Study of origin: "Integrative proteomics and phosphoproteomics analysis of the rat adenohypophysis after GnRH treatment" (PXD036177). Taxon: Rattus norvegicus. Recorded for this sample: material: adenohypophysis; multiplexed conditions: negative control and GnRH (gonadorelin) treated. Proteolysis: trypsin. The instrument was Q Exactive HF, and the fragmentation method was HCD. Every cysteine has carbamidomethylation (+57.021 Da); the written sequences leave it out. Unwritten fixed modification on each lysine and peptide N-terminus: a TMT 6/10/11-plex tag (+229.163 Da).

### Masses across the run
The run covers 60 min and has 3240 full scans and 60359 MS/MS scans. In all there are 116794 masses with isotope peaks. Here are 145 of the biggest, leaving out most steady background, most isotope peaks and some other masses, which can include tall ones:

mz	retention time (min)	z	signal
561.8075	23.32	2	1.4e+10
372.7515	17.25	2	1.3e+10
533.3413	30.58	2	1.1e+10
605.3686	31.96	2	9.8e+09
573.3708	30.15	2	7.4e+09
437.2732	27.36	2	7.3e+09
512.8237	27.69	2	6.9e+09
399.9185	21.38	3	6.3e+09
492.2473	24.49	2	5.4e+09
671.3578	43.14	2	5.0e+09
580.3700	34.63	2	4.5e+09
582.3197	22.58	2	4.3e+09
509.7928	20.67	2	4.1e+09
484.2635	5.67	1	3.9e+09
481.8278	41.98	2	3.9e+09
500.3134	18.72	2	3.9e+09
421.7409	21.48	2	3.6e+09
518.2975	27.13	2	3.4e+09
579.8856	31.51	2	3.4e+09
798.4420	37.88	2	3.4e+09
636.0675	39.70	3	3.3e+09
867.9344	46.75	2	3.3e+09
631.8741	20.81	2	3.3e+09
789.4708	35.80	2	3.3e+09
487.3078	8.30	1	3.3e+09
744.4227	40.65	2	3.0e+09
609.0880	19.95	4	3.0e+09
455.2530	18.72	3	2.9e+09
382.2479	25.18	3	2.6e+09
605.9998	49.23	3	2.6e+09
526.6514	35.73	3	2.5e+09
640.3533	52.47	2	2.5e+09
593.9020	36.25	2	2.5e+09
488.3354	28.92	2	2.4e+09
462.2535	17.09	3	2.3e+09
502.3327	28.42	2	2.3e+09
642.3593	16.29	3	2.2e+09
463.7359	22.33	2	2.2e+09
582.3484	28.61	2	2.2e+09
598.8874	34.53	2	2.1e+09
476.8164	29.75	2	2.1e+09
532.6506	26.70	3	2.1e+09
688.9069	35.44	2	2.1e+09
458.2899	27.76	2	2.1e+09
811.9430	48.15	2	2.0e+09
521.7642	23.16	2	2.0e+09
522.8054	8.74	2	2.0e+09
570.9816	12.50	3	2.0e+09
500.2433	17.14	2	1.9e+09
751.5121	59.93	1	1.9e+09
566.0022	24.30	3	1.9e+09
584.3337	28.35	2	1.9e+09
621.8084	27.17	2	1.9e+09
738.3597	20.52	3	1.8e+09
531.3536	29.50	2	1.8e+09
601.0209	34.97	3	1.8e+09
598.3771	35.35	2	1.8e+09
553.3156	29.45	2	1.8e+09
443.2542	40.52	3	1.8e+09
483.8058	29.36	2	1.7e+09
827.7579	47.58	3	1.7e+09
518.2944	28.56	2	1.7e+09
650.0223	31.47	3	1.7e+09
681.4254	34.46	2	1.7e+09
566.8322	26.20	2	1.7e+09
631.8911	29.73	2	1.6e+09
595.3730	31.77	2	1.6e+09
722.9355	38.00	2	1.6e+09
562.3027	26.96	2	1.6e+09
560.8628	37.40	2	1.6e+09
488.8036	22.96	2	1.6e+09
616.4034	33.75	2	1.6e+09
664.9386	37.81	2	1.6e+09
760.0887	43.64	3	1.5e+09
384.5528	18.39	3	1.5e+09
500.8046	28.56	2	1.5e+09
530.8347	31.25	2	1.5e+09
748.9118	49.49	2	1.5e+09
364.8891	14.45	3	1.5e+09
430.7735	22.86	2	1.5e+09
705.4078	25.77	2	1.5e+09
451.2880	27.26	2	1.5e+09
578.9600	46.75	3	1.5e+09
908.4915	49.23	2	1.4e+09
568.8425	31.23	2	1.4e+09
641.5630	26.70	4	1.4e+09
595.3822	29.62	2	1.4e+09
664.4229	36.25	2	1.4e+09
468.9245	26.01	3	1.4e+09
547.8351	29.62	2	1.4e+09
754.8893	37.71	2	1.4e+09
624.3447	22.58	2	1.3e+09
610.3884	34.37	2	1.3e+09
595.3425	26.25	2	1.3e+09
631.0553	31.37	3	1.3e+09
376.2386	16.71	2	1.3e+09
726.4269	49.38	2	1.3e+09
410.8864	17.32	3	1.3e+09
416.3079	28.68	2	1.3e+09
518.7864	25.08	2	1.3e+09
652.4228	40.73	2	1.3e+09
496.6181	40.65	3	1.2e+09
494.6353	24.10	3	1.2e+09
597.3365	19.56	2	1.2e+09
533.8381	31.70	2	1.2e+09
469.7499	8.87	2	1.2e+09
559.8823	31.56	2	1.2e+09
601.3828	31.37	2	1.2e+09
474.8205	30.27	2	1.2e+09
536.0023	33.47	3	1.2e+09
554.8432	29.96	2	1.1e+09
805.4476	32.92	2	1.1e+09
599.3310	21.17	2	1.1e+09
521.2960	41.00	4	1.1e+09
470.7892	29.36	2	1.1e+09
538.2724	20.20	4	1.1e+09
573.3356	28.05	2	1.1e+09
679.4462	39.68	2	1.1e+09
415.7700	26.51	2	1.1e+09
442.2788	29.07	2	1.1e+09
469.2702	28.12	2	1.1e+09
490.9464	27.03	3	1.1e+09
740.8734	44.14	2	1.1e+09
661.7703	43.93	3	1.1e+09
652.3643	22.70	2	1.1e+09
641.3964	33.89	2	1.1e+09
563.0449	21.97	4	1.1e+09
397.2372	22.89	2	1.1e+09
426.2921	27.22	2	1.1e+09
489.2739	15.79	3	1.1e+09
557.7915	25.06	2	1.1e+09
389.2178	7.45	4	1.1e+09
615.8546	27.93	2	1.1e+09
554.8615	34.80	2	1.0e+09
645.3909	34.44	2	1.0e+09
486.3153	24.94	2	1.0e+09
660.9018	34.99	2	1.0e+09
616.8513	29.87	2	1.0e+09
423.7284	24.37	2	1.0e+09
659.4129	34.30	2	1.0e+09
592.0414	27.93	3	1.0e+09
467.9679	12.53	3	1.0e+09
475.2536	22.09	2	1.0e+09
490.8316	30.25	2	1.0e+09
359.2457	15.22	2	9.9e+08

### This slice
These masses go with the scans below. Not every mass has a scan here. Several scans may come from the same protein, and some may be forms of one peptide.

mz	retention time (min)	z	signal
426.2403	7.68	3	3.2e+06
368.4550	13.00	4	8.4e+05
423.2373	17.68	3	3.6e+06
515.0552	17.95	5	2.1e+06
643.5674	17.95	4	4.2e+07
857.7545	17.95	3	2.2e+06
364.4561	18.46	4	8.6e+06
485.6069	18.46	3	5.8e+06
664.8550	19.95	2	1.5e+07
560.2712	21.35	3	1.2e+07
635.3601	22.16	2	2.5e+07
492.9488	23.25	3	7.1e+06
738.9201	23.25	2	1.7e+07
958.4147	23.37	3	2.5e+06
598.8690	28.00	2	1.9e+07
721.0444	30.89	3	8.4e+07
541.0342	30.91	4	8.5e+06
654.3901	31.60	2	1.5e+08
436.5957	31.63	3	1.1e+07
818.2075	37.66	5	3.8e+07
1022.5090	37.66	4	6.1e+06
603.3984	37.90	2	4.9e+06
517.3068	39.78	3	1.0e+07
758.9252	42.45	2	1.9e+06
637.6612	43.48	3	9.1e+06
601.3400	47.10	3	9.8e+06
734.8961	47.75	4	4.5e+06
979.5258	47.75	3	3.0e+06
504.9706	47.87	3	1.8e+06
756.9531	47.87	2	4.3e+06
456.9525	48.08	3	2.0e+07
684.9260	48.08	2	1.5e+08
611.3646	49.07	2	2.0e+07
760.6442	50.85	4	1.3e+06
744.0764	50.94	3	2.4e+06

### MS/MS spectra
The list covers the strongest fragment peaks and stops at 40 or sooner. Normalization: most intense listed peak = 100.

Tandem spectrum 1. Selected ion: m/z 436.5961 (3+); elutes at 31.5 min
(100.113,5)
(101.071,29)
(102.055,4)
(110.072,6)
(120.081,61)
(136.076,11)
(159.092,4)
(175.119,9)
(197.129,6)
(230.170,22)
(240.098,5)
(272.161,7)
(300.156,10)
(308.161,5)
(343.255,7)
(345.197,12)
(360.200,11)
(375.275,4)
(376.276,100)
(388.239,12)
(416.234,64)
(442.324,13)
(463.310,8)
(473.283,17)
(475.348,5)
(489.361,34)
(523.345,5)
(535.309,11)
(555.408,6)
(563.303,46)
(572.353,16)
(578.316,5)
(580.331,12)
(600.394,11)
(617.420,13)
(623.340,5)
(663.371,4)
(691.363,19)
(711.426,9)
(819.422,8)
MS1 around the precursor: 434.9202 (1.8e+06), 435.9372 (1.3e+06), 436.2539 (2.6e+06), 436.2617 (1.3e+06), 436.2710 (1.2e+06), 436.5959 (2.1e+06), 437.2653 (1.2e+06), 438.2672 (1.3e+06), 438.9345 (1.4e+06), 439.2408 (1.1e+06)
Suggested sequence: DAFQQIK
Confidence: 0.99
Other contenders: none
Protein: Dipeptidyl peptidase 2 (Dpp7, Q9EPB1)
Peaks accounted for:
376.276	y1
416.234	b2
120.081	imm(F)
563.303	b3
489.361	y2
101.071	imm(Q)
230.170	cleaved tag
691.363	b4
617.420	y3
345.197	b1
388.239	a2
535.309	a3
600.394	y3-17
819.422	b5
663.371	a4

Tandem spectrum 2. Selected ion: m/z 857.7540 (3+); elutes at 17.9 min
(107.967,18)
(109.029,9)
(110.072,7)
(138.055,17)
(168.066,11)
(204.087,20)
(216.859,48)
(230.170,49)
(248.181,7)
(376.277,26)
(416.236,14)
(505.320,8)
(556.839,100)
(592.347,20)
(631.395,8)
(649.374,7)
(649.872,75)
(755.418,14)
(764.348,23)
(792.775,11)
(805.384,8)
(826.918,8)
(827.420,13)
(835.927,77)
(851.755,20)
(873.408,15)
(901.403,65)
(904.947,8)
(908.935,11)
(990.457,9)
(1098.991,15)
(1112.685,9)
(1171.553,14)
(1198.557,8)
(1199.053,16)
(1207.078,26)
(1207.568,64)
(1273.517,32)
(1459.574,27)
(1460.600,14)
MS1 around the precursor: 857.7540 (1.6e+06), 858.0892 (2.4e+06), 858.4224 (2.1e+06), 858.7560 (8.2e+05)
Suggested sequence: GETSCHPCDADKYSEK
Confidence: 0.99
Other contenders: none
Protein: Endosome-lysosome associated apoptosis and autophagy regulator 1 (Elapor1, F1MAB2)
Peaks accounted for:
556.839	y5^2+
835.927	y10^2+
649.872	y7^2+
901.403	b6
230.170	cleaved tag
1273.517	b9
1459.574	b11
376.277	y1
764.348	b5
592.347	y3
851.755	parent-18^3+
873.408	a6
416.236	b2
755.418	y4
827.420	y10-17^2+
908.935	b12^2+
1112.685	y5
990.457	b13^2+
505.320	y2
826.918	y10-18^2+
110.072	imm(H)

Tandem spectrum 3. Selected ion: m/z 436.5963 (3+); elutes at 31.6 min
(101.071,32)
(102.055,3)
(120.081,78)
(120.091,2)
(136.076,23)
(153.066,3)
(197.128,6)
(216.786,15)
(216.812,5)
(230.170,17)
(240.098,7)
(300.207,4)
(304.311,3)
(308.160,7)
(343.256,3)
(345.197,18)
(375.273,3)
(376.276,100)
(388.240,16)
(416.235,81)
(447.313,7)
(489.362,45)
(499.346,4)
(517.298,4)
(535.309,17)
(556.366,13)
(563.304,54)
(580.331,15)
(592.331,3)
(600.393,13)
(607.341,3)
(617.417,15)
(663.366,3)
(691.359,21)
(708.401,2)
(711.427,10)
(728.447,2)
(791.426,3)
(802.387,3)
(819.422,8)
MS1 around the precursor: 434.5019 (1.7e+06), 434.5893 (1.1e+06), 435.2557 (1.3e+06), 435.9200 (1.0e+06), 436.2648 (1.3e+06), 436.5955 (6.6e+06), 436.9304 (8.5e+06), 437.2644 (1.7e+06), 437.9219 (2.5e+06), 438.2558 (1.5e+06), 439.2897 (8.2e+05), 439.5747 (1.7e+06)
The same precursor as scan 1 and at about the same time. Shared peaks include that scan's b1, b2, b3, b4, b5, y1, y2 and y3.
Suggested sequence: DAFQQIK
Confidence: 0.99
Other contenders: none
Protein: Dipeptidyl peptidase 2 (Dpp7, Q9EPB1)
Peaks accounted for:
376.276	y1
416.235	b2
120.081	imm(F)
563.304	b3
489.362	y2
101.071	imm(Q)
691.359	b4
345.197	b1
230.170	cleaved tag
535.309	a3
388.240	a2
617.417	y3
600.393	y3-17
819.422	b5
802.387	b5-17
791.426	a5
663.366	a4
728.447	y4-17

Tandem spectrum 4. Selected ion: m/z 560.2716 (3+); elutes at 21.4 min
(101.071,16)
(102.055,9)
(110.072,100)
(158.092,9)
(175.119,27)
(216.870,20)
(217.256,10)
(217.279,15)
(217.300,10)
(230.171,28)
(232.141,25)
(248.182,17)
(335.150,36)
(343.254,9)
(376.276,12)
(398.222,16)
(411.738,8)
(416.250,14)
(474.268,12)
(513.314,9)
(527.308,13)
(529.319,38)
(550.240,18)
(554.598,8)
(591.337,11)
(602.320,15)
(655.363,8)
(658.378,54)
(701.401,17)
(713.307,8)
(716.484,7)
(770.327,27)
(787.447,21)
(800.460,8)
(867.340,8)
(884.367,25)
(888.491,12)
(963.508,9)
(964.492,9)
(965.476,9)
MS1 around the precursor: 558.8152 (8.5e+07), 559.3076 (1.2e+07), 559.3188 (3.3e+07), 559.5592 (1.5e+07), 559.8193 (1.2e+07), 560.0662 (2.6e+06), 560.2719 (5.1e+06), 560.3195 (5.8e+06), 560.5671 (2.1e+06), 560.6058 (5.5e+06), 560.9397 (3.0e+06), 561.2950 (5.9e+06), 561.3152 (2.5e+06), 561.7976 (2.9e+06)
Suggested sequence: WIEHNGYCQSR
Confidence: 0.99
Other contenders: none
Protein: Retinol-binding protein 4 (Rbp4, P04916)
Peaks accounted for:
110.072	imm(H)
658.378	b3
230.171	cleaved tag
175.119	y1
770.327	y6
884.367	y7
550.240	y4
101.071	imm(Q)
398.222	b4^2+
416.250	b1
158.092	y1-17
102.055	imm(E)
867.340	y7-17
554.598	parent-17^3+
713.307	y5

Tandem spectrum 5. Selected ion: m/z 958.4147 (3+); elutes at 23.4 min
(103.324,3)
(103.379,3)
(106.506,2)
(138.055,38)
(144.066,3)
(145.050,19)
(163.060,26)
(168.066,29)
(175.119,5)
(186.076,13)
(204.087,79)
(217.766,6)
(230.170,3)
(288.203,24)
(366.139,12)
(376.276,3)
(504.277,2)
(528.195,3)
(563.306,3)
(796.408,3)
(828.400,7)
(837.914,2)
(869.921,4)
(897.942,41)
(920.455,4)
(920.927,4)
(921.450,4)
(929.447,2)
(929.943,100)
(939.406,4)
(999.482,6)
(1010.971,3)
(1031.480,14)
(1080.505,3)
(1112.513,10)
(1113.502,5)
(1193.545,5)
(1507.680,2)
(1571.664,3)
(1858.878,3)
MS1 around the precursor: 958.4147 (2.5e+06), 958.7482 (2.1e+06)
Suggested sequence: M[Oxidation]SVCTDN[Glycan:HexNAc2Hex5]VTDLR with an M+1 precursor
Confidence: 0.90
Other contenders: none
Protein: Endosome-lysosome associated apoptosis and autophagy regulator 1 (Elapor1, F1MAB2)
Peaks accounted for:
929.943	Y1^2+
204.087	HexNAc
138.055	HexNAc fragment
168.066	HexNAc-2H2O
288.203	y2
1031.480	Y2^2+
186.076	HexNAc-H2O
366.139	HexHexNAc
1112.513	Y3^2+
828.400	Y0^2+
175.119	y1
939.406	b6
1858.878	Y1
144.066	HexNAc fragment
528.195	Hex2HexNAc
230.170	cleaved tag
563.306	b3
504.277	y4

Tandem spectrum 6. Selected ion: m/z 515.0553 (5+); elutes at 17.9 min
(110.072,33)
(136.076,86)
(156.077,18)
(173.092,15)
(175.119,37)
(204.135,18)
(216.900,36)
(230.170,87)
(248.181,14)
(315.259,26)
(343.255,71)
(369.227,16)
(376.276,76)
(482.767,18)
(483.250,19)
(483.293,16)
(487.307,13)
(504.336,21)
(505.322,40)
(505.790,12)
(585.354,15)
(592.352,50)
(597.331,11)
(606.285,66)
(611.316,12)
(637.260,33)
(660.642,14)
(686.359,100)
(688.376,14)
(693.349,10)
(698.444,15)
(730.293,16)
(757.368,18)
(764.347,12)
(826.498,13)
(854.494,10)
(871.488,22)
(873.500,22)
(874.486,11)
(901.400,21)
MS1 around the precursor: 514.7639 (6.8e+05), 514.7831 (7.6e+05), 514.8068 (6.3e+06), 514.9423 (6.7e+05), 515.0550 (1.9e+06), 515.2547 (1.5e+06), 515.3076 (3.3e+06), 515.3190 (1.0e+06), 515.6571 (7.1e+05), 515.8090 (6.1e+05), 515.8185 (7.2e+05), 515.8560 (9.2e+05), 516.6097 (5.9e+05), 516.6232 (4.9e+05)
The same neutral mass as scan 2, at another charge and at about the same time. The peaks in common include that scan's b5, b6, y1, y2 and y3.
Suggested sequence: GETSCHPCDADKYSEK
Confidence: 0.99
Other contenders: none
Protein: Endosome-lysosome associated apoptosis and autophagy regulator 1 (Elapor1, F1MAB2)
Peaks accounted for:
230.170	cleaved tag
136.076	imm(Y)
376.276	y1
606.285	b12^3+
592.352	y3
505.322	y2
110.072	imm(H)
637.260	b9^2+
901.400	b6
730.293	b11^2+
660.642	b13^3+
487.307	y2-18
764.347	b5

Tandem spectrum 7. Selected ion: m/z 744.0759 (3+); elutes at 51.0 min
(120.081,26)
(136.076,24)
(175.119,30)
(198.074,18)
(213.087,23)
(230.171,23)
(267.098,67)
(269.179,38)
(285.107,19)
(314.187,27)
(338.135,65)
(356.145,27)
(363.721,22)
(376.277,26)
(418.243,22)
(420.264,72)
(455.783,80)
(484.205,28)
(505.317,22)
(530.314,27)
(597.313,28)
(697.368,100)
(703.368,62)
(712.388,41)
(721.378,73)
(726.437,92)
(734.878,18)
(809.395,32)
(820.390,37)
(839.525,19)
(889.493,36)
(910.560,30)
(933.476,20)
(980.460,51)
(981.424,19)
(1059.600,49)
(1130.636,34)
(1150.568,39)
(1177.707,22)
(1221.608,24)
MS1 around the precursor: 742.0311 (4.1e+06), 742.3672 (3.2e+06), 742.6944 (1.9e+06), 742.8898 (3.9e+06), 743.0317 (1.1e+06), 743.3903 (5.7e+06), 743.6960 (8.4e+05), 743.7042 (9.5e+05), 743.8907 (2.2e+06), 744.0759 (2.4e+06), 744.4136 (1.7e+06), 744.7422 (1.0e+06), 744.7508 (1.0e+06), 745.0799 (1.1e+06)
Suggested sequence: AASAPVIAVAGLGNPDQFFR
Confidence: 0.99
Other contenders: none
Protein: Dipeptidyl peptidase 2 (Dpp7, Q9EPB1)
Peaks accounted for:
726.437	b6
980.460	y8
1150.568	y10
809.395	y6
910.560	b8
175.119	y1
597.313	y4
530.314	b4
120.081	imm(F)
1221.608	y11
230.171	cleaved tag
839.525	b7

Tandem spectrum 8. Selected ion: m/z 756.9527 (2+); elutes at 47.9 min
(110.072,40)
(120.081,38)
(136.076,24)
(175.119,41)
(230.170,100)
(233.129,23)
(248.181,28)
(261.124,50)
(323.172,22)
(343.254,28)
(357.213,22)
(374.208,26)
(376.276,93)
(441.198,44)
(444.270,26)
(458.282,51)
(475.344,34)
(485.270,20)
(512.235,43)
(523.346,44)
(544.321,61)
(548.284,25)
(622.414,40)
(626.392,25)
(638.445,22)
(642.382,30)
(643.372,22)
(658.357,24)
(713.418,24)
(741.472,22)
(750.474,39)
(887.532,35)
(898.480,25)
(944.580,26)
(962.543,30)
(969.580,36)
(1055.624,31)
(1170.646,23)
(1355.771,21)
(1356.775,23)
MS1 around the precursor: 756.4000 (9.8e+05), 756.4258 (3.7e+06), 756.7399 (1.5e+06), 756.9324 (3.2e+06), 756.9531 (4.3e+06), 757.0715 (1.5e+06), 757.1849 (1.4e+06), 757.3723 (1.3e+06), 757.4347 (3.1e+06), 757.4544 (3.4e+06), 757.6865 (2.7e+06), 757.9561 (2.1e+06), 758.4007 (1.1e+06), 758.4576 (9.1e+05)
Suggested sequence: IDGLLIDQIQR
Confidence: 0.99
Other contenders: none
Protein: Mitochondrial ribosomal protein S22 (Mrps22, Q0D2L2)
Peaks accounted for:
230.170	cleaved tag
544.321	y4
458.282	b2
175.119	y1
969.580	b7
1055.624	y9
343.254	b1
1170.646	y10
741.472	b5

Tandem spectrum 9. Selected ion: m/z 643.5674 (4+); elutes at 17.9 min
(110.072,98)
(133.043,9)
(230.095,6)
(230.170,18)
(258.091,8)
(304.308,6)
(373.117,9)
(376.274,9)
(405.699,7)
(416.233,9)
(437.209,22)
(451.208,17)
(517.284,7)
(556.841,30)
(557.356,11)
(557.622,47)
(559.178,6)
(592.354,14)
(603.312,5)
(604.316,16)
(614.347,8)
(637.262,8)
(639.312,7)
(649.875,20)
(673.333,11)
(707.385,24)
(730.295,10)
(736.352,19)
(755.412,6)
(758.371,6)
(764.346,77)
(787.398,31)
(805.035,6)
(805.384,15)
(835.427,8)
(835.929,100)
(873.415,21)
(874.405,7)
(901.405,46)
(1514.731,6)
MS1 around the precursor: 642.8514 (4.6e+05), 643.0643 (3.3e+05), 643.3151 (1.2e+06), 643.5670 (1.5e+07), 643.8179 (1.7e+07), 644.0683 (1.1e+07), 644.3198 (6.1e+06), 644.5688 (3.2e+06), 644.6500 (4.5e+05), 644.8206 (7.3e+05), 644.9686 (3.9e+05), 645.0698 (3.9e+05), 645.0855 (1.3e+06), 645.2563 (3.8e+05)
The same neutral mass as scan 2, in a different charge state and at about the same time. Shared peaks include scan 2's b5, b6, y1, y3, y4, y5^2+, y7^2+ and y10^2+.
Suggested sequence: GETSCHPCDADKYSEK
Confidence: 0.99
Other contenders: none
Protein: Endosome-lysosome associated apoptosis and autophagy regulator 1 (Elapor1, F1MAB2)
Peaks accounted for:
835.929	y10^2+
110.072	imm(H)
764.346	b5
557.622	y10^3+
901.405	b6
787.398	y9^2+
556.841	y5^2+
707.385	y8^2+
873.415	a6
649.875	y7^2+
736.352	a5
230.170	cleaved tag
451.208	b6^2+
604.316	b4
592.354	y3
730.295	b11^2+
376.274	y1
133.043	imm(C(cam))
373.117	PCD internal
416.233	b2
614.347	y6^2+
637.262	b9^2+
258.091	PC internal
639.312	parent-17^4+
517.284	b3
755.412	y4
230.095	PC-28 internal
603.312	y11^3+

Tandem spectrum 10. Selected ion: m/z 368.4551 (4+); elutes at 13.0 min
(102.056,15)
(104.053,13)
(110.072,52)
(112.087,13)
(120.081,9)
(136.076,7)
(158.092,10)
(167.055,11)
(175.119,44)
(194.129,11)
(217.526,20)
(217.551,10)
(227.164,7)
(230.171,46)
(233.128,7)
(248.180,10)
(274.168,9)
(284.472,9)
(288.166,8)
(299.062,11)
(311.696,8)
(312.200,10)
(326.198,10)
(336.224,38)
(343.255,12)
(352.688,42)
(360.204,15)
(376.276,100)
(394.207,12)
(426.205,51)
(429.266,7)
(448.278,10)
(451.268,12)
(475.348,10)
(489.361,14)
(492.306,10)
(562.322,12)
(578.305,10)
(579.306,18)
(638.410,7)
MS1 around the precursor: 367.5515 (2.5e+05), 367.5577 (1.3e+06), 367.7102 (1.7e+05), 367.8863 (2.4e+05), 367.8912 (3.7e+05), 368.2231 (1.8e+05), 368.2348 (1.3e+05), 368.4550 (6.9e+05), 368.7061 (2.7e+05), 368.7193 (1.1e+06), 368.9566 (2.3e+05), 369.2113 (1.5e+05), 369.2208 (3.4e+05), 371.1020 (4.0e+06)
Suggested sequence: HAHEM[Oxidation]MLK
Confidence: 0.95
Other contenders: HAHEMM[Oxidation]LK (0.05)
Same sequence; the site is what is uncertain.
Protein: Syntaxin-binding protein 5 (Stxbp5, Q9WU70)
Peaks accounted for under the best match:
376.276	y1
110.072	imm(H)
426.205	b5^2+
230.171	cleaved tag
352.688	b4^2+
102.056	imm(E)
489.361	y2
104.053	imm(M)
284.472	b5^3+
288.166	b3^2+

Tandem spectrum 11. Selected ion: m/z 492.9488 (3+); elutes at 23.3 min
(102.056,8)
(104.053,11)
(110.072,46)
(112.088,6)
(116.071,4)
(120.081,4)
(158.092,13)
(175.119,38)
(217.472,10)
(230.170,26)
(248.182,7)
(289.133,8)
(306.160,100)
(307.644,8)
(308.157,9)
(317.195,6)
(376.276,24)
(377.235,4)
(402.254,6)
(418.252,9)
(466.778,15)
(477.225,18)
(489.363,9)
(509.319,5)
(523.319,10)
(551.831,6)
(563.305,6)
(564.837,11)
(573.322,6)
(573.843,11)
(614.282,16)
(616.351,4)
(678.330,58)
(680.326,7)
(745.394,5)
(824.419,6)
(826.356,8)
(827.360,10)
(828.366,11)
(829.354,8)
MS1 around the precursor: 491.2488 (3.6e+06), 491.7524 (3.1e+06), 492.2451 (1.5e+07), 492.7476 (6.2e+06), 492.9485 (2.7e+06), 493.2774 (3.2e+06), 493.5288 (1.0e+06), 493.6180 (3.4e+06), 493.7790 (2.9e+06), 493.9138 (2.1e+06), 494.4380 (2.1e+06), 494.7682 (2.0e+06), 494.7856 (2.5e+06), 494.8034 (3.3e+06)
Suggested sequence: STPTENELK
Confidence: 0.90
Other contenders: none
Protein: Trafficking protein particle complex subunit 2-like protein (Trappc2l, B2RYU6)
Peaks accounted for:
230.170	cleaved tag
376.276	y1
418.252	b2
489.363	y2
102.056	imm(E)
745.394	b5
616.351	b4

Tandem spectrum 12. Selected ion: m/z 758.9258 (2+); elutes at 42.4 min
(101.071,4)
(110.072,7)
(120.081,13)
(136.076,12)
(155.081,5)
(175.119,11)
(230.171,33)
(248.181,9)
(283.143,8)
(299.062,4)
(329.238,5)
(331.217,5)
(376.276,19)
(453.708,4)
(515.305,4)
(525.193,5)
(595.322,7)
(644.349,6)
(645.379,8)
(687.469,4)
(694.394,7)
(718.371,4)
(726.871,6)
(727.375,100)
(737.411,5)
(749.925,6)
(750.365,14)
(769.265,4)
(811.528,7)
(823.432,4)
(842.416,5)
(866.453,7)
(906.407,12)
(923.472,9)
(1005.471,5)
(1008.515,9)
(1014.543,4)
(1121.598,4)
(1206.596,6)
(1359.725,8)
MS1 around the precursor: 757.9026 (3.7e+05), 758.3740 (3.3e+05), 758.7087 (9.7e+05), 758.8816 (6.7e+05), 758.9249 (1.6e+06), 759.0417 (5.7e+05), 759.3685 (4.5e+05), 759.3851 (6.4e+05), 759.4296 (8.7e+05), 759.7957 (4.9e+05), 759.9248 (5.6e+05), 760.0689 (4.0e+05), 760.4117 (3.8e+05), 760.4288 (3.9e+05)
Suggested sequence: TTAFSVW[Dioxidation]SK
Confidence: 0.40
Other contenders: something else (0.60)
Protein: Endosome-lysosome associated apoptosis and autophagy regulator 1 (Elapor1, F1MAB2), if the peptide is right
Peaks accounted for:
230.171	cleaved tag
376.276	y1
120.081	imm(F)
749.925	parent-18^2+
737.411	b5
331.217	b1
1014.543	y6

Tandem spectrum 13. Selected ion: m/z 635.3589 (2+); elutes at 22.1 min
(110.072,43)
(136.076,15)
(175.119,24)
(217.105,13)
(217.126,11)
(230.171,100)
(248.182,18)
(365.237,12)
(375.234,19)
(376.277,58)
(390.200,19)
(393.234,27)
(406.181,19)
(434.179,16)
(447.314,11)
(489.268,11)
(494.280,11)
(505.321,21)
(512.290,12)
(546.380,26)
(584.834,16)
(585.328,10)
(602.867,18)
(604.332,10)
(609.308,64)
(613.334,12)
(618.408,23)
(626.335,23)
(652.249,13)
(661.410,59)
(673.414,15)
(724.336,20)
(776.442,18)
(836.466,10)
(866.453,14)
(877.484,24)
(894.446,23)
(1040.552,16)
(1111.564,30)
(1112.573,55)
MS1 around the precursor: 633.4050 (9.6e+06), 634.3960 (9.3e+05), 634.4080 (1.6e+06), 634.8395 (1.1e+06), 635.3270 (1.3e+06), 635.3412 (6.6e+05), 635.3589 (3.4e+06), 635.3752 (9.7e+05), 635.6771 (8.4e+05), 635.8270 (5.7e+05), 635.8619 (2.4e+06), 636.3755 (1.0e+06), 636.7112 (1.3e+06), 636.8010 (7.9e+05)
Suggested sequence: YTN[Deamidated]DVAK
Confidence: 0.99
Other contenders: none
Protein: Endosome-lysosome associated apoptosis and autophagy regulator 1 (Elapor1, F1MAB2)
Peaks accounted for:
230.171	cleaved tag
609.308	b3
661.410	y4
376.277	y1
393.234	b1
546.380	y3
877.484	y6
894.446	b6
724.336	b4
776.442	y5
136.076	imm(Y)
866.453	a6
365.237	a1
494.280	b2
447.314	y2

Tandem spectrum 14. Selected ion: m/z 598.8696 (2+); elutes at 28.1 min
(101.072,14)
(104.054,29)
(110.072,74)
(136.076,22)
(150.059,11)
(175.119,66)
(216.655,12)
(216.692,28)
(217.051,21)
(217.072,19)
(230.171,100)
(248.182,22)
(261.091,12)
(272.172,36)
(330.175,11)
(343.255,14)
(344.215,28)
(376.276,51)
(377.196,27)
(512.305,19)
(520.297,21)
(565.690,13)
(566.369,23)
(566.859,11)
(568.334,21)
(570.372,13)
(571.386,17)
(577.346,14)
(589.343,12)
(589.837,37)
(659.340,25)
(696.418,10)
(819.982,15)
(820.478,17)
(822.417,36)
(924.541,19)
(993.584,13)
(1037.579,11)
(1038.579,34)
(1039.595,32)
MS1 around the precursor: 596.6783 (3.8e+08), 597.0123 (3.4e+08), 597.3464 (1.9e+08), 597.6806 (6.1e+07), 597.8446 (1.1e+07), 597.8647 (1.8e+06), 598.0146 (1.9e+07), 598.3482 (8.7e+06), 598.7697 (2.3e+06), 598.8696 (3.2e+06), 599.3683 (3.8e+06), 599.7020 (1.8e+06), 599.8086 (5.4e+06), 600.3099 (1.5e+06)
Suggested sequence: unidentified

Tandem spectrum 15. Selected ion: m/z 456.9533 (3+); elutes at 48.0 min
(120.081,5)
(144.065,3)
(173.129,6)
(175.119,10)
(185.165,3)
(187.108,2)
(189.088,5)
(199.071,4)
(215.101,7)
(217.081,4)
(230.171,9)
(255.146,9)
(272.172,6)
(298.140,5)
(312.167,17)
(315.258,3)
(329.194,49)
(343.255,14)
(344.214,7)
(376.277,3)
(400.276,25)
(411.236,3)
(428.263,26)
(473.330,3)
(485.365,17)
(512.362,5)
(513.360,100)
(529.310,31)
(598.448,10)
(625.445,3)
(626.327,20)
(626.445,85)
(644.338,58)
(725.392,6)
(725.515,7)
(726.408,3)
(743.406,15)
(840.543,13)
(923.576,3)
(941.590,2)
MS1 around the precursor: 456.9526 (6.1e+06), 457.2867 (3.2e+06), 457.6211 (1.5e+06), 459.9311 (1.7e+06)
Suggested sequence: LGLLVDTVGPR
Confidence: 0.99
Other contenders: none
Protein: Carboxypeptidase Q (Cpq, Q6IRK9)
Peaks accounted for:
513.360	b3
626.445	b4
644.338	y6
329.194	y3
529.310	y5
428.263	y4
400.276	b2
626.327	y6-18
312.167	y3-17
485.365	a3
743.406	y7
343.255	b1
840.543	b6
175.119	y1
598.448	a4
230.171	cleaved tag
255.146	y2-17
215.101	VD internal
725.515	b5
725.392	y7-18
272.172	y2
189.088	DT-28 internal
217.081	DT internal
199.071	DT-18 internal
923.576	b7-18
315.258	a1
411.236	y4-17
941.590	b7
187.108	VD-28 internal

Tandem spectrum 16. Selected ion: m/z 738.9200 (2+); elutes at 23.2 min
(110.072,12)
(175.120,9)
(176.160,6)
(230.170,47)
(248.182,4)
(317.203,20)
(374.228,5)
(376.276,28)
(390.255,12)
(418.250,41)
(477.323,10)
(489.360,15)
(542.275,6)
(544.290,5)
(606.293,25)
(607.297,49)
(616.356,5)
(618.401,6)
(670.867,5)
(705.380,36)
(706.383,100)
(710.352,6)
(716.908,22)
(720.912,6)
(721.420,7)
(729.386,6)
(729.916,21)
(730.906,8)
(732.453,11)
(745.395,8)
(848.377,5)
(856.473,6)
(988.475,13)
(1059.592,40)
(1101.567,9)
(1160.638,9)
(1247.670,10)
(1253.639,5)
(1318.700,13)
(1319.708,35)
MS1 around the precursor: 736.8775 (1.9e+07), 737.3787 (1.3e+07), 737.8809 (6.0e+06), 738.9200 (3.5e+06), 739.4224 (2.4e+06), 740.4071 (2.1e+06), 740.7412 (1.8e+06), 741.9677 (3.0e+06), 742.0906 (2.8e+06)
Same neutral mass as scan 11, in a different charge state and at about the same time. The peaks in common include scan 11's b2, b4, b5, y1 and y2.
Suggested sequence: STPTENELK
Confidence: 0.99
Other contenders: none
Protein: Trafficking protein particle complex subunit 2-like protein (Trappc2l, B2RYU6)
Peaks accounted for:
230.170	cleaved tag
418.250	b2
1059.592	y7
376.276	y1
729.916	parent-18^2+
317.203	b1
489.360	y2
988.475	b7
390.255	a2
732.453	y4
1160.638	y8
1101.567	b8
745.395	b5
618.401	y3
616.356	b4

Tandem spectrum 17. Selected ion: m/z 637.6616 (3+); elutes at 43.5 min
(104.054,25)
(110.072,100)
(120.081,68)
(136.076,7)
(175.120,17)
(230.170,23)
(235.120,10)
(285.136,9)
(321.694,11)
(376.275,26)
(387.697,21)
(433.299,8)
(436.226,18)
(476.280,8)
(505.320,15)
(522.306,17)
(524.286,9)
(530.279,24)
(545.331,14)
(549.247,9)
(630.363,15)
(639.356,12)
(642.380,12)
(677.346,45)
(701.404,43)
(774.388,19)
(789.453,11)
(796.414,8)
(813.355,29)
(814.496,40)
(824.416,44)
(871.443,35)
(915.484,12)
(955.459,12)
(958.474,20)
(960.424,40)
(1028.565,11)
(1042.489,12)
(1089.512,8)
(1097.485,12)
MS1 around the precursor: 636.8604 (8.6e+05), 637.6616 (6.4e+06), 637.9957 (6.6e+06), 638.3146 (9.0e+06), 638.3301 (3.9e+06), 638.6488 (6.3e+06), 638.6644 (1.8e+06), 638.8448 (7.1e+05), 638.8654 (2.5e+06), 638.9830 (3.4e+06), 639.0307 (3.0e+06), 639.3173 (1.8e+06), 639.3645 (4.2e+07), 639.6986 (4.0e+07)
Suggested sequence: EAISALHFCETFTR
Confidence: 0.99
Other contenders: none
Protein: Syntaxin-binding protein 5 (Stxbp5, Q9WU70)
Peaks accounted for:
110.072	imm(H)
120.081	imm(F)
701.404	b5
960.424	y7
814.496	b6
813.355	y6
230.170	cleaved tag
175.120	y1
630.363	b4
1097.485	y8
285.136	HF internal
524.286	y4
549.247	y8^2+
476.280	b7^2+
Probable co-eluting peptide: NGEFFMSPHDFVTR (3+), giving y4 522.306, b3 530.279, b4 677.346, y6 774.388, b5 824.416, y7 871.443, b6 955.459, y8 958.474, b7 1042.489, y9 1089.512

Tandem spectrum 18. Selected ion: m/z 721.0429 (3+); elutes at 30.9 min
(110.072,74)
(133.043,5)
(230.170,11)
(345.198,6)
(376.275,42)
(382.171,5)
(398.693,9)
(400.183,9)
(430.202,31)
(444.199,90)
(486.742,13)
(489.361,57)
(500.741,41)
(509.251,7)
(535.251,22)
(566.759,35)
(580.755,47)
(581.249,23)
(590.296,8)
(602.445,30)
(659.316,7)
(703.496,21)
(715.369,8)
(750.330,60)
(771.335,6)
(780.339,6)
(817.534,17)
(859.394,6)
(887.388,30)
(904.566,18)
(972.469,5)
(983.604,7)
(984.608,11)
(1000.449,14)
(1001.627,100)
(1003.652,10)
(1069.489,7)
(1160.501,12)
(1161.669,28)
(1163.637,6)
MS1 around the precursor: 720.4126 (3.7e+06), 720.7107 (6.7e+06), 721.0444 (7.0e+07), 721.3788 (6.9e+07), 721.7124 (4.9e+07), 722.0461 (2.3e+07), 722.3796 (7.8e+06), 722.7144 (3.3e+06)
Suggested sequence: DSGTCHLCPSNTILK
Confidence: 0.99
Other contenders: none
Protein: Endosome-lysosome associated apoptosis and autophagy regulator 1 (Elapor1, F1MAB2)
Peaks accounted for:
1001.627	y7
444.199	b6^2+
110.072	imm(H)
750.330	b5
489.361	y2
580.755	b8^2+
376.275	y1
500.741	b7^2+
887.388	b6
602.445	y3
703.496	y4
904.566	y6
817.534	y5
1160.501	b8
230.170	cleaved tag
400.183	PSNT internal
715.369	parent-17^3+
590.296	b4
983.604	y7-18
780.339	b12^2+
771.335	b12-18^2+
345.198	b1
859.394	a6
133.043	imm(C(cam))

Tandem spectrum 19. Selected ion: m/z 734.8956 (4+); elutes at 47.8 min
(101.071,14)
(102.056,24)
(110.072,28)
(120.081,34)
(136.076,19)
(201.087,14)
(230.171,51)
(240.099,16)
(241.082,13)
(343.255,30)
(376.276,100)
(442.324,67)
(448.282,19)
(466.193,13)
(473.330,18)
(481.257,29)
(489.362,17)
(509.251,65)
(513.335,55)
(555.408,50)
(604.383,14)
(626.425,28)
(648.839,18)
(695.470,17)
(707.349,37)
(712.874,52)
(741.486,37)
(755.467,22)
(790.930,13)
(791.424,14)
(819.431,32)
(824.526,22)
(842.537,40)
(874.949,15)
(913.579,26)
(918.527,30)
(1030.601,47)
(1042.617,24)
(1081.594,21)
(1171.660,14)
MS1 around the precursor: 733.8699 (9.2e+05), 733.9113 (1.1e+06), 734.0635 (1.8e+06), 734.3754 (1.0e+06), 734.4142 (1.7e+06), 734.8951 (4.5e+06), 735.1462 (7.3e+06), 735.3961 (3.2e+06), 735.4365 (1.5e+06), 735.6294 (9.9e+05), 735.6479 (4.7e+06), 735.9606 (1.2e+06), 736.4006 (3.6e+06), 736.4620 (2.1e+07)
Suggested sequence: LVLWTAEEQGGVGASQYYELHK
Confidence: 0.99
Other contenders: none
Protein: Carboxypeptidase Q (Cpq, Q6IRK9)
Peaks accounted for:
376.276	y1
442.324	b2
513.335	y2
712.874	y10^2+
230.171	cleaved tag
555.408	b3
842.537	b5
741.486	b4
819.431	y13^2+
343.255	b1
918.527	y5
626.425	y3
110.072	imm(H)
913.579	b6
1042.617	b7
102.056	imm(E)
755.467	y4
824.526	b5-18
1081.594	y6
136.076	imm(Y)
648.839	y8^2+
874.949	y14-17^2+
201.087	AE internal
101.071	imm(Q)
1171.660	b8

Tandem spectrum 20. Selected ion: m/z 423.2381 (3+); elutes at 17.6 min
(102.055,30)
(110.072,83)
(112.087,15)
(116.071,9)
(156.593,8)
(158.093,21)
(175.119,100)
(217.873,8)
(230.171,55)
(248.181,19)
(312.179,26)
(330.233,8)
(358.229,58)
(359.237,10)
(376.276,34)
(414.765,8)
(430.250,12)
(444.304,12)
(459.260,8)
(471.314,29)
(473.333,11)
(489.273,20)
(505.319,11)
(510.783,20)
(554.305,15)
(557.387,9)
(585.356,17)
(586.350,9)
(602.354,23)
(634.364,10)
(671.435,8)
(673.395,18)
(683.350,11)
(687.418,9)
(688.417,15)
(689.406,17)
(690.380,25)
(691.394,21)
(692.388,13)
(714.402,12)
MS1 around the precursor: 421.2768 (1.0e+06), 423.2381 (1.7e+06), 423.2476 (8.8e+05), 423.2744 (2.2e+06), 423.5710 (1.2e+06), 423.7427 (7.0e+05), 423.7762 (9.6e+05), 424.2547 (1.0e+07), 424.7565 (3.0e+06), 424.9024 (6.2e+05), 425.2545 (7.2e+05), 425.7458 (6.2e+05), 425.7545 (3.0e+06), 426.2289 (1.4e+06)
Suggested sequence: QLNEELHR
Confidence: 0.99
Other contenders: none
Protein: 1-phosphatidylinositol 3-phosphate 5-kinase (Pikfyve, A0A8I5YBG1)
Peaks accounted for:
175.119	y1
110.072	imm(H)
358.229	b1
230.171	cleaved tag
102.055	imm(E)
471.314	b2
312.179	y2
158.093	y1-17
585.356	b3
554.305	y4
112.087	imm(R-17)
714.402	b4
683.350	y5
330.233	a1
156.593	y2^2+

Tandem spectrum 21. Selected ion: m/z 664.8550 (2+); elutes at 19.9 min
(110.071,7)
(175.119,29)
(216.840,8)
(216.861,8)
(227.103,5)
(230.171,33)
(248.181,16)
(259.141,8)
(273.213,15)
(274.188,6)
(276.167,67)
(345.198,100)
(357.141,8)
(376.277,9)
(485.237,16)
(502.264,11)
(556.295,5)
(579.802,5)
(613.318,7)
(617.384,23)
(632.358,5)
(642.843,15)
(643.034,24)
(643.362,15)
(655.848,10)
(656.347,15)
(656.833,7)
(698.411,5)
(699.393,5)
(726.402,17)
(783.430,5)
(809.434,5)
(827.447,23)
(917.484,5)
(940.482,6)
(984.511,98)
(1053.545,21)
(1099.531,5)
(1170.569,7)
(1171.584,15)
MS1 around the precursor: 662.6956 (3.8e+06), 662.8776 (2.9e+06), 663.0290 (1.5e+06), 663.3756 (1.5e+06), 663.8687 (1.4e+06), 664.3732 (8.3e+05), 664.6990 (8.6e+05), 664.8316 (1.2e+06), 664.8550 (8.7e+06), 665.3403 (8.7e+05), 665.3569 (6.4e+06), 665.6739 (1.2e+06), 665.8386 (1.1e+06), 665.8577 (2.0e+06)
Suggested sequence: DPNGLTPETR
Confidence: 0.99
Other contenders: none
Protein: Retinol-binding protein 4 (Rbp4, P04916)
Peaks accounted for:
345.198	b1
984.511	y9
276.167	y2
230.171	cleaved tag
175.119	y1
827.447	b6
1053.545	b8
726.402	b5
485.237	y4-17
656.347	parent-17^2+
502.264	y4
655.848	parent-18^2+
259.141	y2-17
613.318	b4
809.434	b6-18
556.295	b3
227.103	PE internal

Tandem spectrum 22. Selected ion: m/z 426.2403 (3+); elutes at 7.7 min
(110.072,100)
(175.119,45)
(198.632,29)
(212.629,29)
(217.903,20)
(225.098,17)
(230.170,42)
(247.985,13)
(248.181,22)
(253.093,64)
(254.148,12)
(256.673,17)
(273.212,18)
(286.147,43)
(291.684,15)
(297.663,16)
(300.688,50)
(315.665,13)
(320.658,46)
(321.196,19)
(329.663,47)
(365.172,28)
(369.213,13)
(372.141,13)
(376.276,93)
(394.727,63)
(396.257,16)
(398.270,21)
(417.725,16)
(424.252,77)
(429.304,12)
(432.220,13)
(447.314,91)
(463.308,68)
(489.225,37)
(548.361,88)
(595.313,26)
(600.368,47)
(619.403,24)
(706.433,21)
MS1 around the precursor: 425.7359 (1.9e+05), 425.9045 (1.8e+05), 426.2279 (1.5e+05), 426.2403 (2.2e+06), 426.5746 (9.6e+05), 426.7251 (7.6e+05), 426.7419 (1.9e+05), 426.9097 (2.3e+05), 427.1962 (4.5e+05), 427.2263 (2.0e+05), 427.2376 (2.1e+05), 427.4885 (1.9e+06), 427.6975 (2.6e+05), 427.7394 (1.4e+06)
Suggested sequence: GHM[Oxidation]SATAK
Confidence: 0.99
Other contenders: none
Protein: Retinol-binding protein 4 (Rbp4, P04916)
Peaks accounted for:
110.072	imm(H)
376.276	y1
447.314	y2
548.361	y3
424.252	b2
329.663	b4^2+
320.658	b4-18^2+
286.147	b3^2+
230.170	cleaved tag
212.629	b2^2+
619.403	y4
706.433	y5
396.257	a2
429.304	y2-18

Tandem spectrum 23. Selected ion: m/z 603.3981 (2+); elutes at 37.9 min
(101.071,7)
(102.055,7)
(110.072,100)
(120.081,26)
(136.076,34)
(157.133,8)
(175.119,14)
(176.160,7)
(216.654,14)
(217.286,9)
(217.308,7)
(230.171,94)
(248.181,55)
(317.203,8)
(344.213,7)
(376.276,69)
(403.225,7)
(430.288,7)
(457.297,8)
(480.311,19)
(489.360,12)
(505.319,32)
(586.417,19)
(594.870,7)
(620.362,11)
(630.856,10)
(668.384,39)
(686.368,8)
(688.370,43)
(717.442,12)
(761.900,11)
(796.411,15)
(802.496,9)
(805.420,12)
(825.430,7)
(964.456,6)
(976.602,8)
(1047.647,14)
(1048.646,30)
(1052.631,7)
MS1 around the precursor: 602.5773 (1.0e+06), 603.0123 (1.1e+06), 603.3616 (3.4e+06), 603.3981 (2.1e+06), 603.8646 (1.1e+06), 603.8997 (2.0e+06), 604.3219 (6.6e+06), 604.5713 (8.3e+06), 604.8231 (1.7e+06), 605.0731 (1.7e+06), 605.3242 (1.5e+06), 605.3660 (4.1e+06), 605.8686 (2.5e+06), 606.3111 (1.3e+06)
Suggested sequence: SLSTVLK
Confidence: 0.85
Other contenders: SLISSLK (0.05)
The fragments do not clearly separate these candidates.
Protein: 1-phosphatidylinositol 3-phosphate 5-kinase (Pikfyve, A0A8I5YBG1)
Peaks accounted for under the best match:
230.171	cleaved tag
376.276	y1
489.360	y2
717.442	b5
317.203	b1
430.288	b2

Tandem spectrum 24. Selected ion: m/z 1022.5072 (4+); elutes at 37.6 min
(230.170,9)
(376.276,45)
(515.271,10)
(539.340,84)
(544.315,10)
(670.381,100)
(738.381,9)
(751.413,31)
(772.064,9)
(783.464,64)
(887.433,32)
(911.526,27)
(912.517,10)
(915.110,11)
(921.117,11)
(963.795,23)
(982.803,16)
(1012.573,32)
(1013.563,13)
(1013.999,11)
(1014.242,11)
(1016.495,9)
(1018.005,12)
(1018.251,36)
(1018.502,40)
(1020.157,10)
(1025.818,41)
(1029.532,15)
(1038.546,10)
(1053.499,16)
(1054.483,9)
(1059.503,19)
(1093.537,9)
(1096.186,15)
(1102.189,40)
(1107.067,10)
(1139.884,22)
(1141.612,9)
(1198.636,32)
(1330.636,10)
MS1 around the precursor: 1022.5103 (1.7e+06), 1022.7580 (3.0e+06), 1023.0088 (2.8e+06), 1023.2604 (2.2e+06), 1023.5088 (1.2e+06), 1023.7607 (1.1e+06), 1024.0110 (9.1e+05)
Suggested sequence: VRPACTDKDYFYTHTACDTQGETQLMYK
Confidence: 0.99
Other contenders: none
Protein: a variant or close relative of Endosome-lysosome associated apoptosis and autophagy regulator 1 (Elapor1, F1MAB2)
Peaks accounted for:
670.381	y3
539.340	y2
783.464	y4
376.276	y1
1025.818	b22^3+
1018.502	parent-17^4+ 13C
1102.189	b24^3+
1018.251	parent-17^4+
887.433	y13^2+
1012.573	y6
1198.636	y8
751.413	b9^2+
911.526	y5
963.795	b20^3+
1139.884	b25^3+
1059.503	b23^3+
982.803	b21^3+
1029.532	b7
1018.005	parent-18^4+
921.117	b19^3+
1330.636	b18^2+
515.271	b7^2+
1107.067	b14^2+
1020.157	y21^3+
1038.546	b13^2+
1141.612	y7
230.170	cleaved tag
772.064	b15^3+
738.381	b14^3+

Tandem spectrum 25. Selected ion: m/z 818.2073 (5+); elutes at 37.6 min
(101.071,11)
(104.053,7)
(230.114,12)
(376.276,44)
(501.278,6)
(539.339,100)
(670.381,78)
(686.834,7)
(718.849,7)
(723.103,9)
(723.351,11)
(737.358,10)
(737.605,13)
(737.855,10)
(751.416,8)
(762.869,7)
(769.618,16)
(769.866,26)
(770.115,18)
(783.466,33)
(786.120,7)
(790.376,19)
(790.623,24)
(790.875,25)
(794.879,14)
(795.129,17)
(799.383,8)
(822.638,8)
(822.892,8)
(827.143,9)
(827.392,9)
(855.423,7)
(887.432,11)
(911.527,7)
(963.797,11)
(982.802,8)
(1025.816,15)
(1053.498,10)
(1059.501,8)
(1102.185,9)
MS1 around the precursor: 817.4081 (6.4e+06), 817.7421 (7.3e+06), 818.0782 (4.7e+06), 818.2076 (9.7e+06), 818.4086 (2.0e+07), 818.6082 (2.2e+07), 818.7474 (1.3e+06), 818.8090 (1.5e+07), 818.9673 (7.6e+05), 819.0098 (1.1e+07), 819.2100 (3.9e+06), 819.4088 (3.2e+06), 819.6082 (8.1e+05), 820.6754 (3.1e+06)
The same neutral mass as scan 24, at another charge and at about the same time. Shared peaks include that scan's b23^3+, b24^3+, y1, y2, y3, y4, y5 and y13^2+.
Suggested sequence: VRPACTDKDYFYTHTACDTQGETQLMYK
Confidence: 0.90
Other contenders: none
Protein: a variant or close relative of Endosome-lysosome associated apoptosis and autophagy regulator 1 (Elapor1, F1MAB2)
Peaks accounted for:
539.339	y2
670.381	y3
376.276	y1
783.466	y4
1025.816	b22^3+
230.114	TQ internal
963.797	b20^3+
887.432	y13^2+
101.071	imm(Q)
1102.185	b24^3+
1059.501	b23^3+
751.416	b9^2+
982.802	b21^3+
911.527	y5
104.053	imm(M)
501.278	b9^3+

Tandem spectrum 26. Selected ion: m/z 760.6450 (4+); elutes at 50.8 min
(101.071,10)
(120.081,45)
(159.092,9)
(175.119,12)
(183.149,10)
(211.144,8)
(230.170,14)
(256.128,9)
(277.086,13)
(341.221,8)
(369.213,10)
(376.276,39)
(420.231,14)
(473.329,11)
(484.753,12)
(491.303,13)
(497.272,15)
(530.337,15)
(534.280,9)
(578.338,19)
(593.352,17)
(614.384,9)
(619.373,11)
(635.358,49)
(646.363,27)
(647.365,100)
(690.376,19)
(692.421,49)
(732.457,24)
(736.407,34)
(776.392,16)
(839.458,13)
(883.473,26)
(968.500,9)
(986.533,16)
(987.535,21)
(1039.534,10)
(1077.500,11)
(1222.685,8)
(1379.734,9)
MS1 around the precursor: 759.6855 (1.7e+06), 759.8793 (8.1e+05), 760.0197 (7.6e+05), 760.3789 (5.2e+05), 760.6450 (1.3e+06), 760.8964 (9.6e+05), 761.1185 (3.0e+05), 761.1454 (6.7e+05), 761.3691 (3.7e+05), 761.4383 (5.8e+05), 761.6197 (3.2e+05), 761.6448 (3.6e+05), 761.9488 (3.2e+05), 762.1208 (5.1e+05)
Suggested sequence: YSLVM[Oxidation]EADSGTFLPTGLQFTGSDK with an M+1 precursor
Confidence: 0.99
Other contenders: none
Protein: Carboxypeptidase Q (Cpq, Q6IRK9)
Peaks accounted for:
635.358	y4
692.421	b4
120.081	imm(F)
376.276	y1
736.407	y5
883.473	y6
578.338	y3
690.376	y11^2+
593.352	b3
497.272	y7-18^2+
230.170	cleaved tag
839.458	b5
277.086	M[Oxidation]E internal
491.303	y2
183.149	LP-28 internal
1039.534	b7
101.071	imm(Q)
369.213	LPTG internal
1379.734	y11
968.500	b6
256.128	PTG internal
211.144	LP internal

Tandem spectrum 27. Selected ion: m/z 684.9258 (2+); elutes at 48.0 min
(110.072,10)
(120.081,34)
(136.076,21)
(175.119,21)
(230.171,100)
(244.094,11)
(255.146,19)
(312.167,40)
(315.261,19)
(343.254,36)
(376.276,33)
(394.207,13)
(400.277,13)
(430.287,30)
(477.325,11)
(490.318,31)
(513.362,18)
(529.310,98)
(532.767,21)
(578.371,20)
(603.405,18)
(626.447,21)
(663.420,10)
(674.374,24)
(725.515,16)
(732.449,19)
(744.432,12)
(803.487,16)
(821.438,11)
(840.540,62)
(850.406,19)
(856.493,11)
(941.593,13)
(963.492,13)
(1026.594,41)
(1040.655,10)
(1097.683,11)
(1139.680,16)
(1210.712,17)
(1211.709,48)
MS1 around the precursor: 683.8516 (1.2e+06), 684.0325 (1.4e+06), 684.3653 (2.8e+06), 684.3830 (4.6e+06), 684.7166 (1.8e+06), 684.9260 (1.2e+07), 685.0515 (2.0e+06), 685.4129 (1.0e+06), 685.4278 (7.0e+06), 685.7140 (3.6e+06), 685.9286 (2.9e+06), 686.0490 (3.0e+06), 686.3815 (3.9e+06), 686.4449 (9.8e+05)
Same neutral mass as scan 15, in a different charge state and at about the same time. The peaks in common include that scan's b2, b3, b4, b5, b6, b7, y1 and y5.
Suggested sequence: LGLLVDTVGPR
Confidence: 0.99
Other contenders: none
Protein: Carboxypeptidase Q (Cpq, Q6IRK9)
Peaks accounted for:
230.171	cleaved tag
529.310	y5
840.540	b6
1026.594	y10
312.167	y3-17
343.254	b1
626.447	b4
175.119	y1
315.261	a1
255.146	y2-17
513.362	b3
725.515	b5
400.277	b2
941.593	b7
1097.683	b9
856.493	y8
1040.655	b8

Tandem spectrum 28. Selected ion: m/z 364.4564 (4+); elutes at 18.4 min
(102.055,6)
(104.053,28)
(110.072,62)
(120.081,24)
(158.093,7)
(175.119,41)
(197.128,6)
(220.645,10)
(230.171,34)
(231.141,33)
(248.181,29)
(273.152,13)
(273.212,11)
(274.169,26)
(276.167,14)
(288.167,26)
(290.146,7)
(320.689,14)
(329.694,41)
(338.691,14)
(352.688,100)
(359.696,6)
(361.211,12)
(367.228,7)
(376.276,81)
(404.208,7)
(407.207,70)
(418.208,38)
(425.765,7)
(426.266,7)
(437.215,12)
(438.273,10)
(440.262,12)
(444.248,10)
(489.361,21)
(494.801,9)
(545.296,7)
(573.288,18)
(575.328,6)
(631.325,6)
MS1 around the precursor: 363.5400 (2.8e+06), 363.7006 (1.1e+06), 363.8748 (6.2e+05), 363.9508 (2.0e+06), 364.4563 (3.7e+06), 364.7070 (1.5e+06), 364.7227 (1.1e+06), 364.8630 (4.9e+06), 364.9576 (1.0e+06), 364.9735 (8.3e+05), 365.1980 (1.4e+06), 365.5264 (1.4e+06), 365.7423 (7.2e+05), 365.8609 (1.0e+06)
Against scan 10, this peptide measures about 15.99 Da lighter. The peaks in common include scan 10's b3^2+, b4^2+, y1 and y2. Moved by the same mass, divided by the ion's charge: scan 10's b5^2+ to 418.208.
Suggested sequence: HAHEMMLK
Confidence: 0.99
Other contenders: none
Protein: Syntaxin-binding protein 5 (Stxbp5, Q9WU70)
Peaks accounted for:
352.688	b4^2+
376.276	y1
110.072	imm(H)
418.208	b5^2+
230.171	cleaved tag
104.053	imm(M)
288.167	b3^2+
489.361	y2
367.228	b1
102.055	imm(E)
575.328	b3

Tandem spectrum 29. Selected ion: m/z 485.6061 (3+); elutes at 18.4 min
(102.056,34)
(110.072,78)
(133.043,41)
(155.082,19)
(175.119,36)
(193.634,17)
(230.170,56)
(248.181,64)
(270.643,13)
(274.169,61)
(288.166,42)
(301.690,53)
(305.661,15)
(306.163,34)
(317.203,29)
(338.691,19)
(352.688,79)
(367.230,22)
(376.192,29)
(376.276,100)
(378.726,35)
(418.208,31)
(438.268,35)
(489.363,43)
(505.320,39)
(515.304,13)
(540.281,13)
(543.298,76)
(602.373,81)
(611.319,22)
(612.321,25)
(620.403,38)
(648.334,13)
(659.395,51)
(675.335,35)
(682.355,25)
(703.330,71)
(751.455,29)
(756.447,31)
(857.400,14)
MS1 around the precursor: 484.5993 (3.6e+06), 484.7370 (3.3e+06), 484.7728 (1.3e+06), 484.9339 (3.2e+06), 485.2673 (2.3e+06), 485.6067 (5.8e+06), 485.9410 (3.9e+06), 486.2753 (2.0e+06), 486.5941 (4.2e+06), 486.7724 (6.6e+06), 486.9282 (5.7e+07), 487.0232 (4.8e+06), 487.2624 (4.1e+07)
Same neutral mass as scan 28, in a different charge state and at about the same time. Shared peaks include scan 28's b1, b3^2+, b4^2+, b5^2+, y1 and y2.
Suggested sequence: HAHEMMLK
Confidence: 0.99
Other contenders: none
Protein: Syntaxin-binding protein 5 (Stxbp5, Q9WU70)
Peaks accounted for:
376.276	y1
352.688	b4^2+
110.072	imm(H)
230.170	cleaved tag
489.363	y2
288.166	b3^2+
620.403	y3
438.268	b2
102.056	imm(E)
418.208	b5^2+
367.230	b1

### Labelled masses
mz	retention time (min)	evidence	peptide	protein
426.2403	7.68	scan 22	GHM[Oxidation]SATAK	Rbp4
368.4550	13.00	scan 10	HAHEM[Oxidation]MLK (site uncertain)	Stxbp5
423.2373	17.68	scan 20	QLNEELHR	Pikfyve
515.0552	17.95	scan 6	GETSCHPCDADKYSEK	Elapor1
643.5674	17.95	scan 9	GETSCHPCDADKYSEK	Elapor1
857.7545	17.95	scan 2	GETSCHPCDADKYSEK	Elapor1
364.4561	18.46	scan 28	HAHEMMLK	Stxbp5
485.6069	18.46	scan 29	HAHEMMLK	Stxbp5
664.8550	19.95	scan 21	DPNGLTPETR	Rbp4
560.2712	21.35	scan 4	WIEHNGYCQSR	Rbp4
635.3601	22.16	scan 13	YTN[Deamidated]DVAK	Elapor1
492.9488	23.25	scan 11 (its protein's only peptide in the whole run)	STPTENELK	Trappc2l (rests on one peptide)
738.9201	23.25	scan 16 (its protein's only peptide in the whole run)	STPTENELK	Trappc2l (rests on one peptide)
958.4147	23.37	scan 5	M[Oxidation]SVCTDN[Glycan:HexNAc2Hex5]VTDLR with an M+1 precursor	Elapor1
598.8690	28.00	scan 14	not assigned	-
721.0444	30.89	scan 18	DSGTCHLCPSNTILK	Elapor1
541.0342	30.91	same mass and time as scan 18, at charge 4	DSGTCHLCPSNTILK	Elapor1
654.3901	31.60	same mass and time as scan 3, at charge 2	DAFQQIK	Dpp7
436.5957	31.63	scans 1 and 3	DAFQQIK	Dpp7
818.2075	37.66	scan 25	VRPACTDKDYFYTHTACDTQGETQLMYK	a variant or close relative of Elapor1
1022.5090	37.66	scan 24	VRPACTDKDYFYTHTACDTQGETQLMYK	a variant or close relative of Elapor1
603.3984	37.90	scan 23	SLSTVLK	Pikfyve
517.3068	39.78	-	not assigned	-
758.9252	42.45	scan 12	TTAFSVW[Dioxidation]SK (only a guess)	Elapor1, if the peptide is right
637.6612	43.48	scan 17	EAISALHFCETFTR	Stxbp5
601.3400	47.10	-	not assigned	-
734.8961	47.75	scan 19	LVLWTAEEQGGVGASQYYELHK	Cpq
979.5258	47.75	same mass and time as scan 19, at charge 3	LVLWTAEEQGGVGASQYYELHK	Cpq
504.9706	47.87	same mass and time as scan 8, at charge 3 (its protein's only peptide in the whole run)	IDGLLIDQIQR	Mrps22 (rests on one peptide)
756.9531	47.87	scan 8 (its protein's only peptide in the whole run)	IDGLLIDQIQR	Mrps22 (rests on one peptide)
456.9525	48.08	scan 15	LGLLVDTVGPR	Cpq
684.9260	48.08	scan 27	LGLLVDTVGPR	Cpq
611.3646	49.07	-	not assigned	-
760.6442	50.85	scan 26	YSLVM[Oxidation]EADSGTFLPTGLQFTGSDK with an M+1 precursor	Cpq
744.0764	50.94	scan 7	AASAPVIAVAGLGNPDQFFR	Dpp7

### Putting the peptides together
- Scans 1, 3 and 7: 2 peptides of Dipeptidyl peptidase 2 (Dpp7, Q9EPB1). These scans cover residues 194-213 and 232-238 of its 500 residues.
- Scans 2, 5, 6, 9, 13, 18, 24 and 25: 5 peptides of Endosome-lysosome associated apoptosis and autophagy regulator 1 (Elapor1, F1MAB2) or of its close relatives. Scan 12 may belong here too.
- Scans 4, 21 and 22: 3 peptides of Retinol-binding protein 4 (Rbp4, P04916). These scans cover residues 69-76, 158-167 and 185-195 of its 201 residues.
- Scans 10, 17, 28 and 29: 2 peptides of Syntaxin-binding protein 5 (Stxbp5, Q9WU70). These scans cover residues 793-806 and 1136-1143 of its 1152 residues.
- Scans 15, 19, 26 and 27: 3 peptides of Carboxypeptidase Q (Cpq, Q6IRK9). These scans cover residues 67-77, 330-351 and 357-380 of its 472 residues.
- Scans 20 and 23: 2 peptides of 1-phosphatidylinositol 3-phosphate 5-kinase (Pikfyve, A0A8I5YBG1). These scans cover residues 115-122 and 162-168 of its 2129 residues.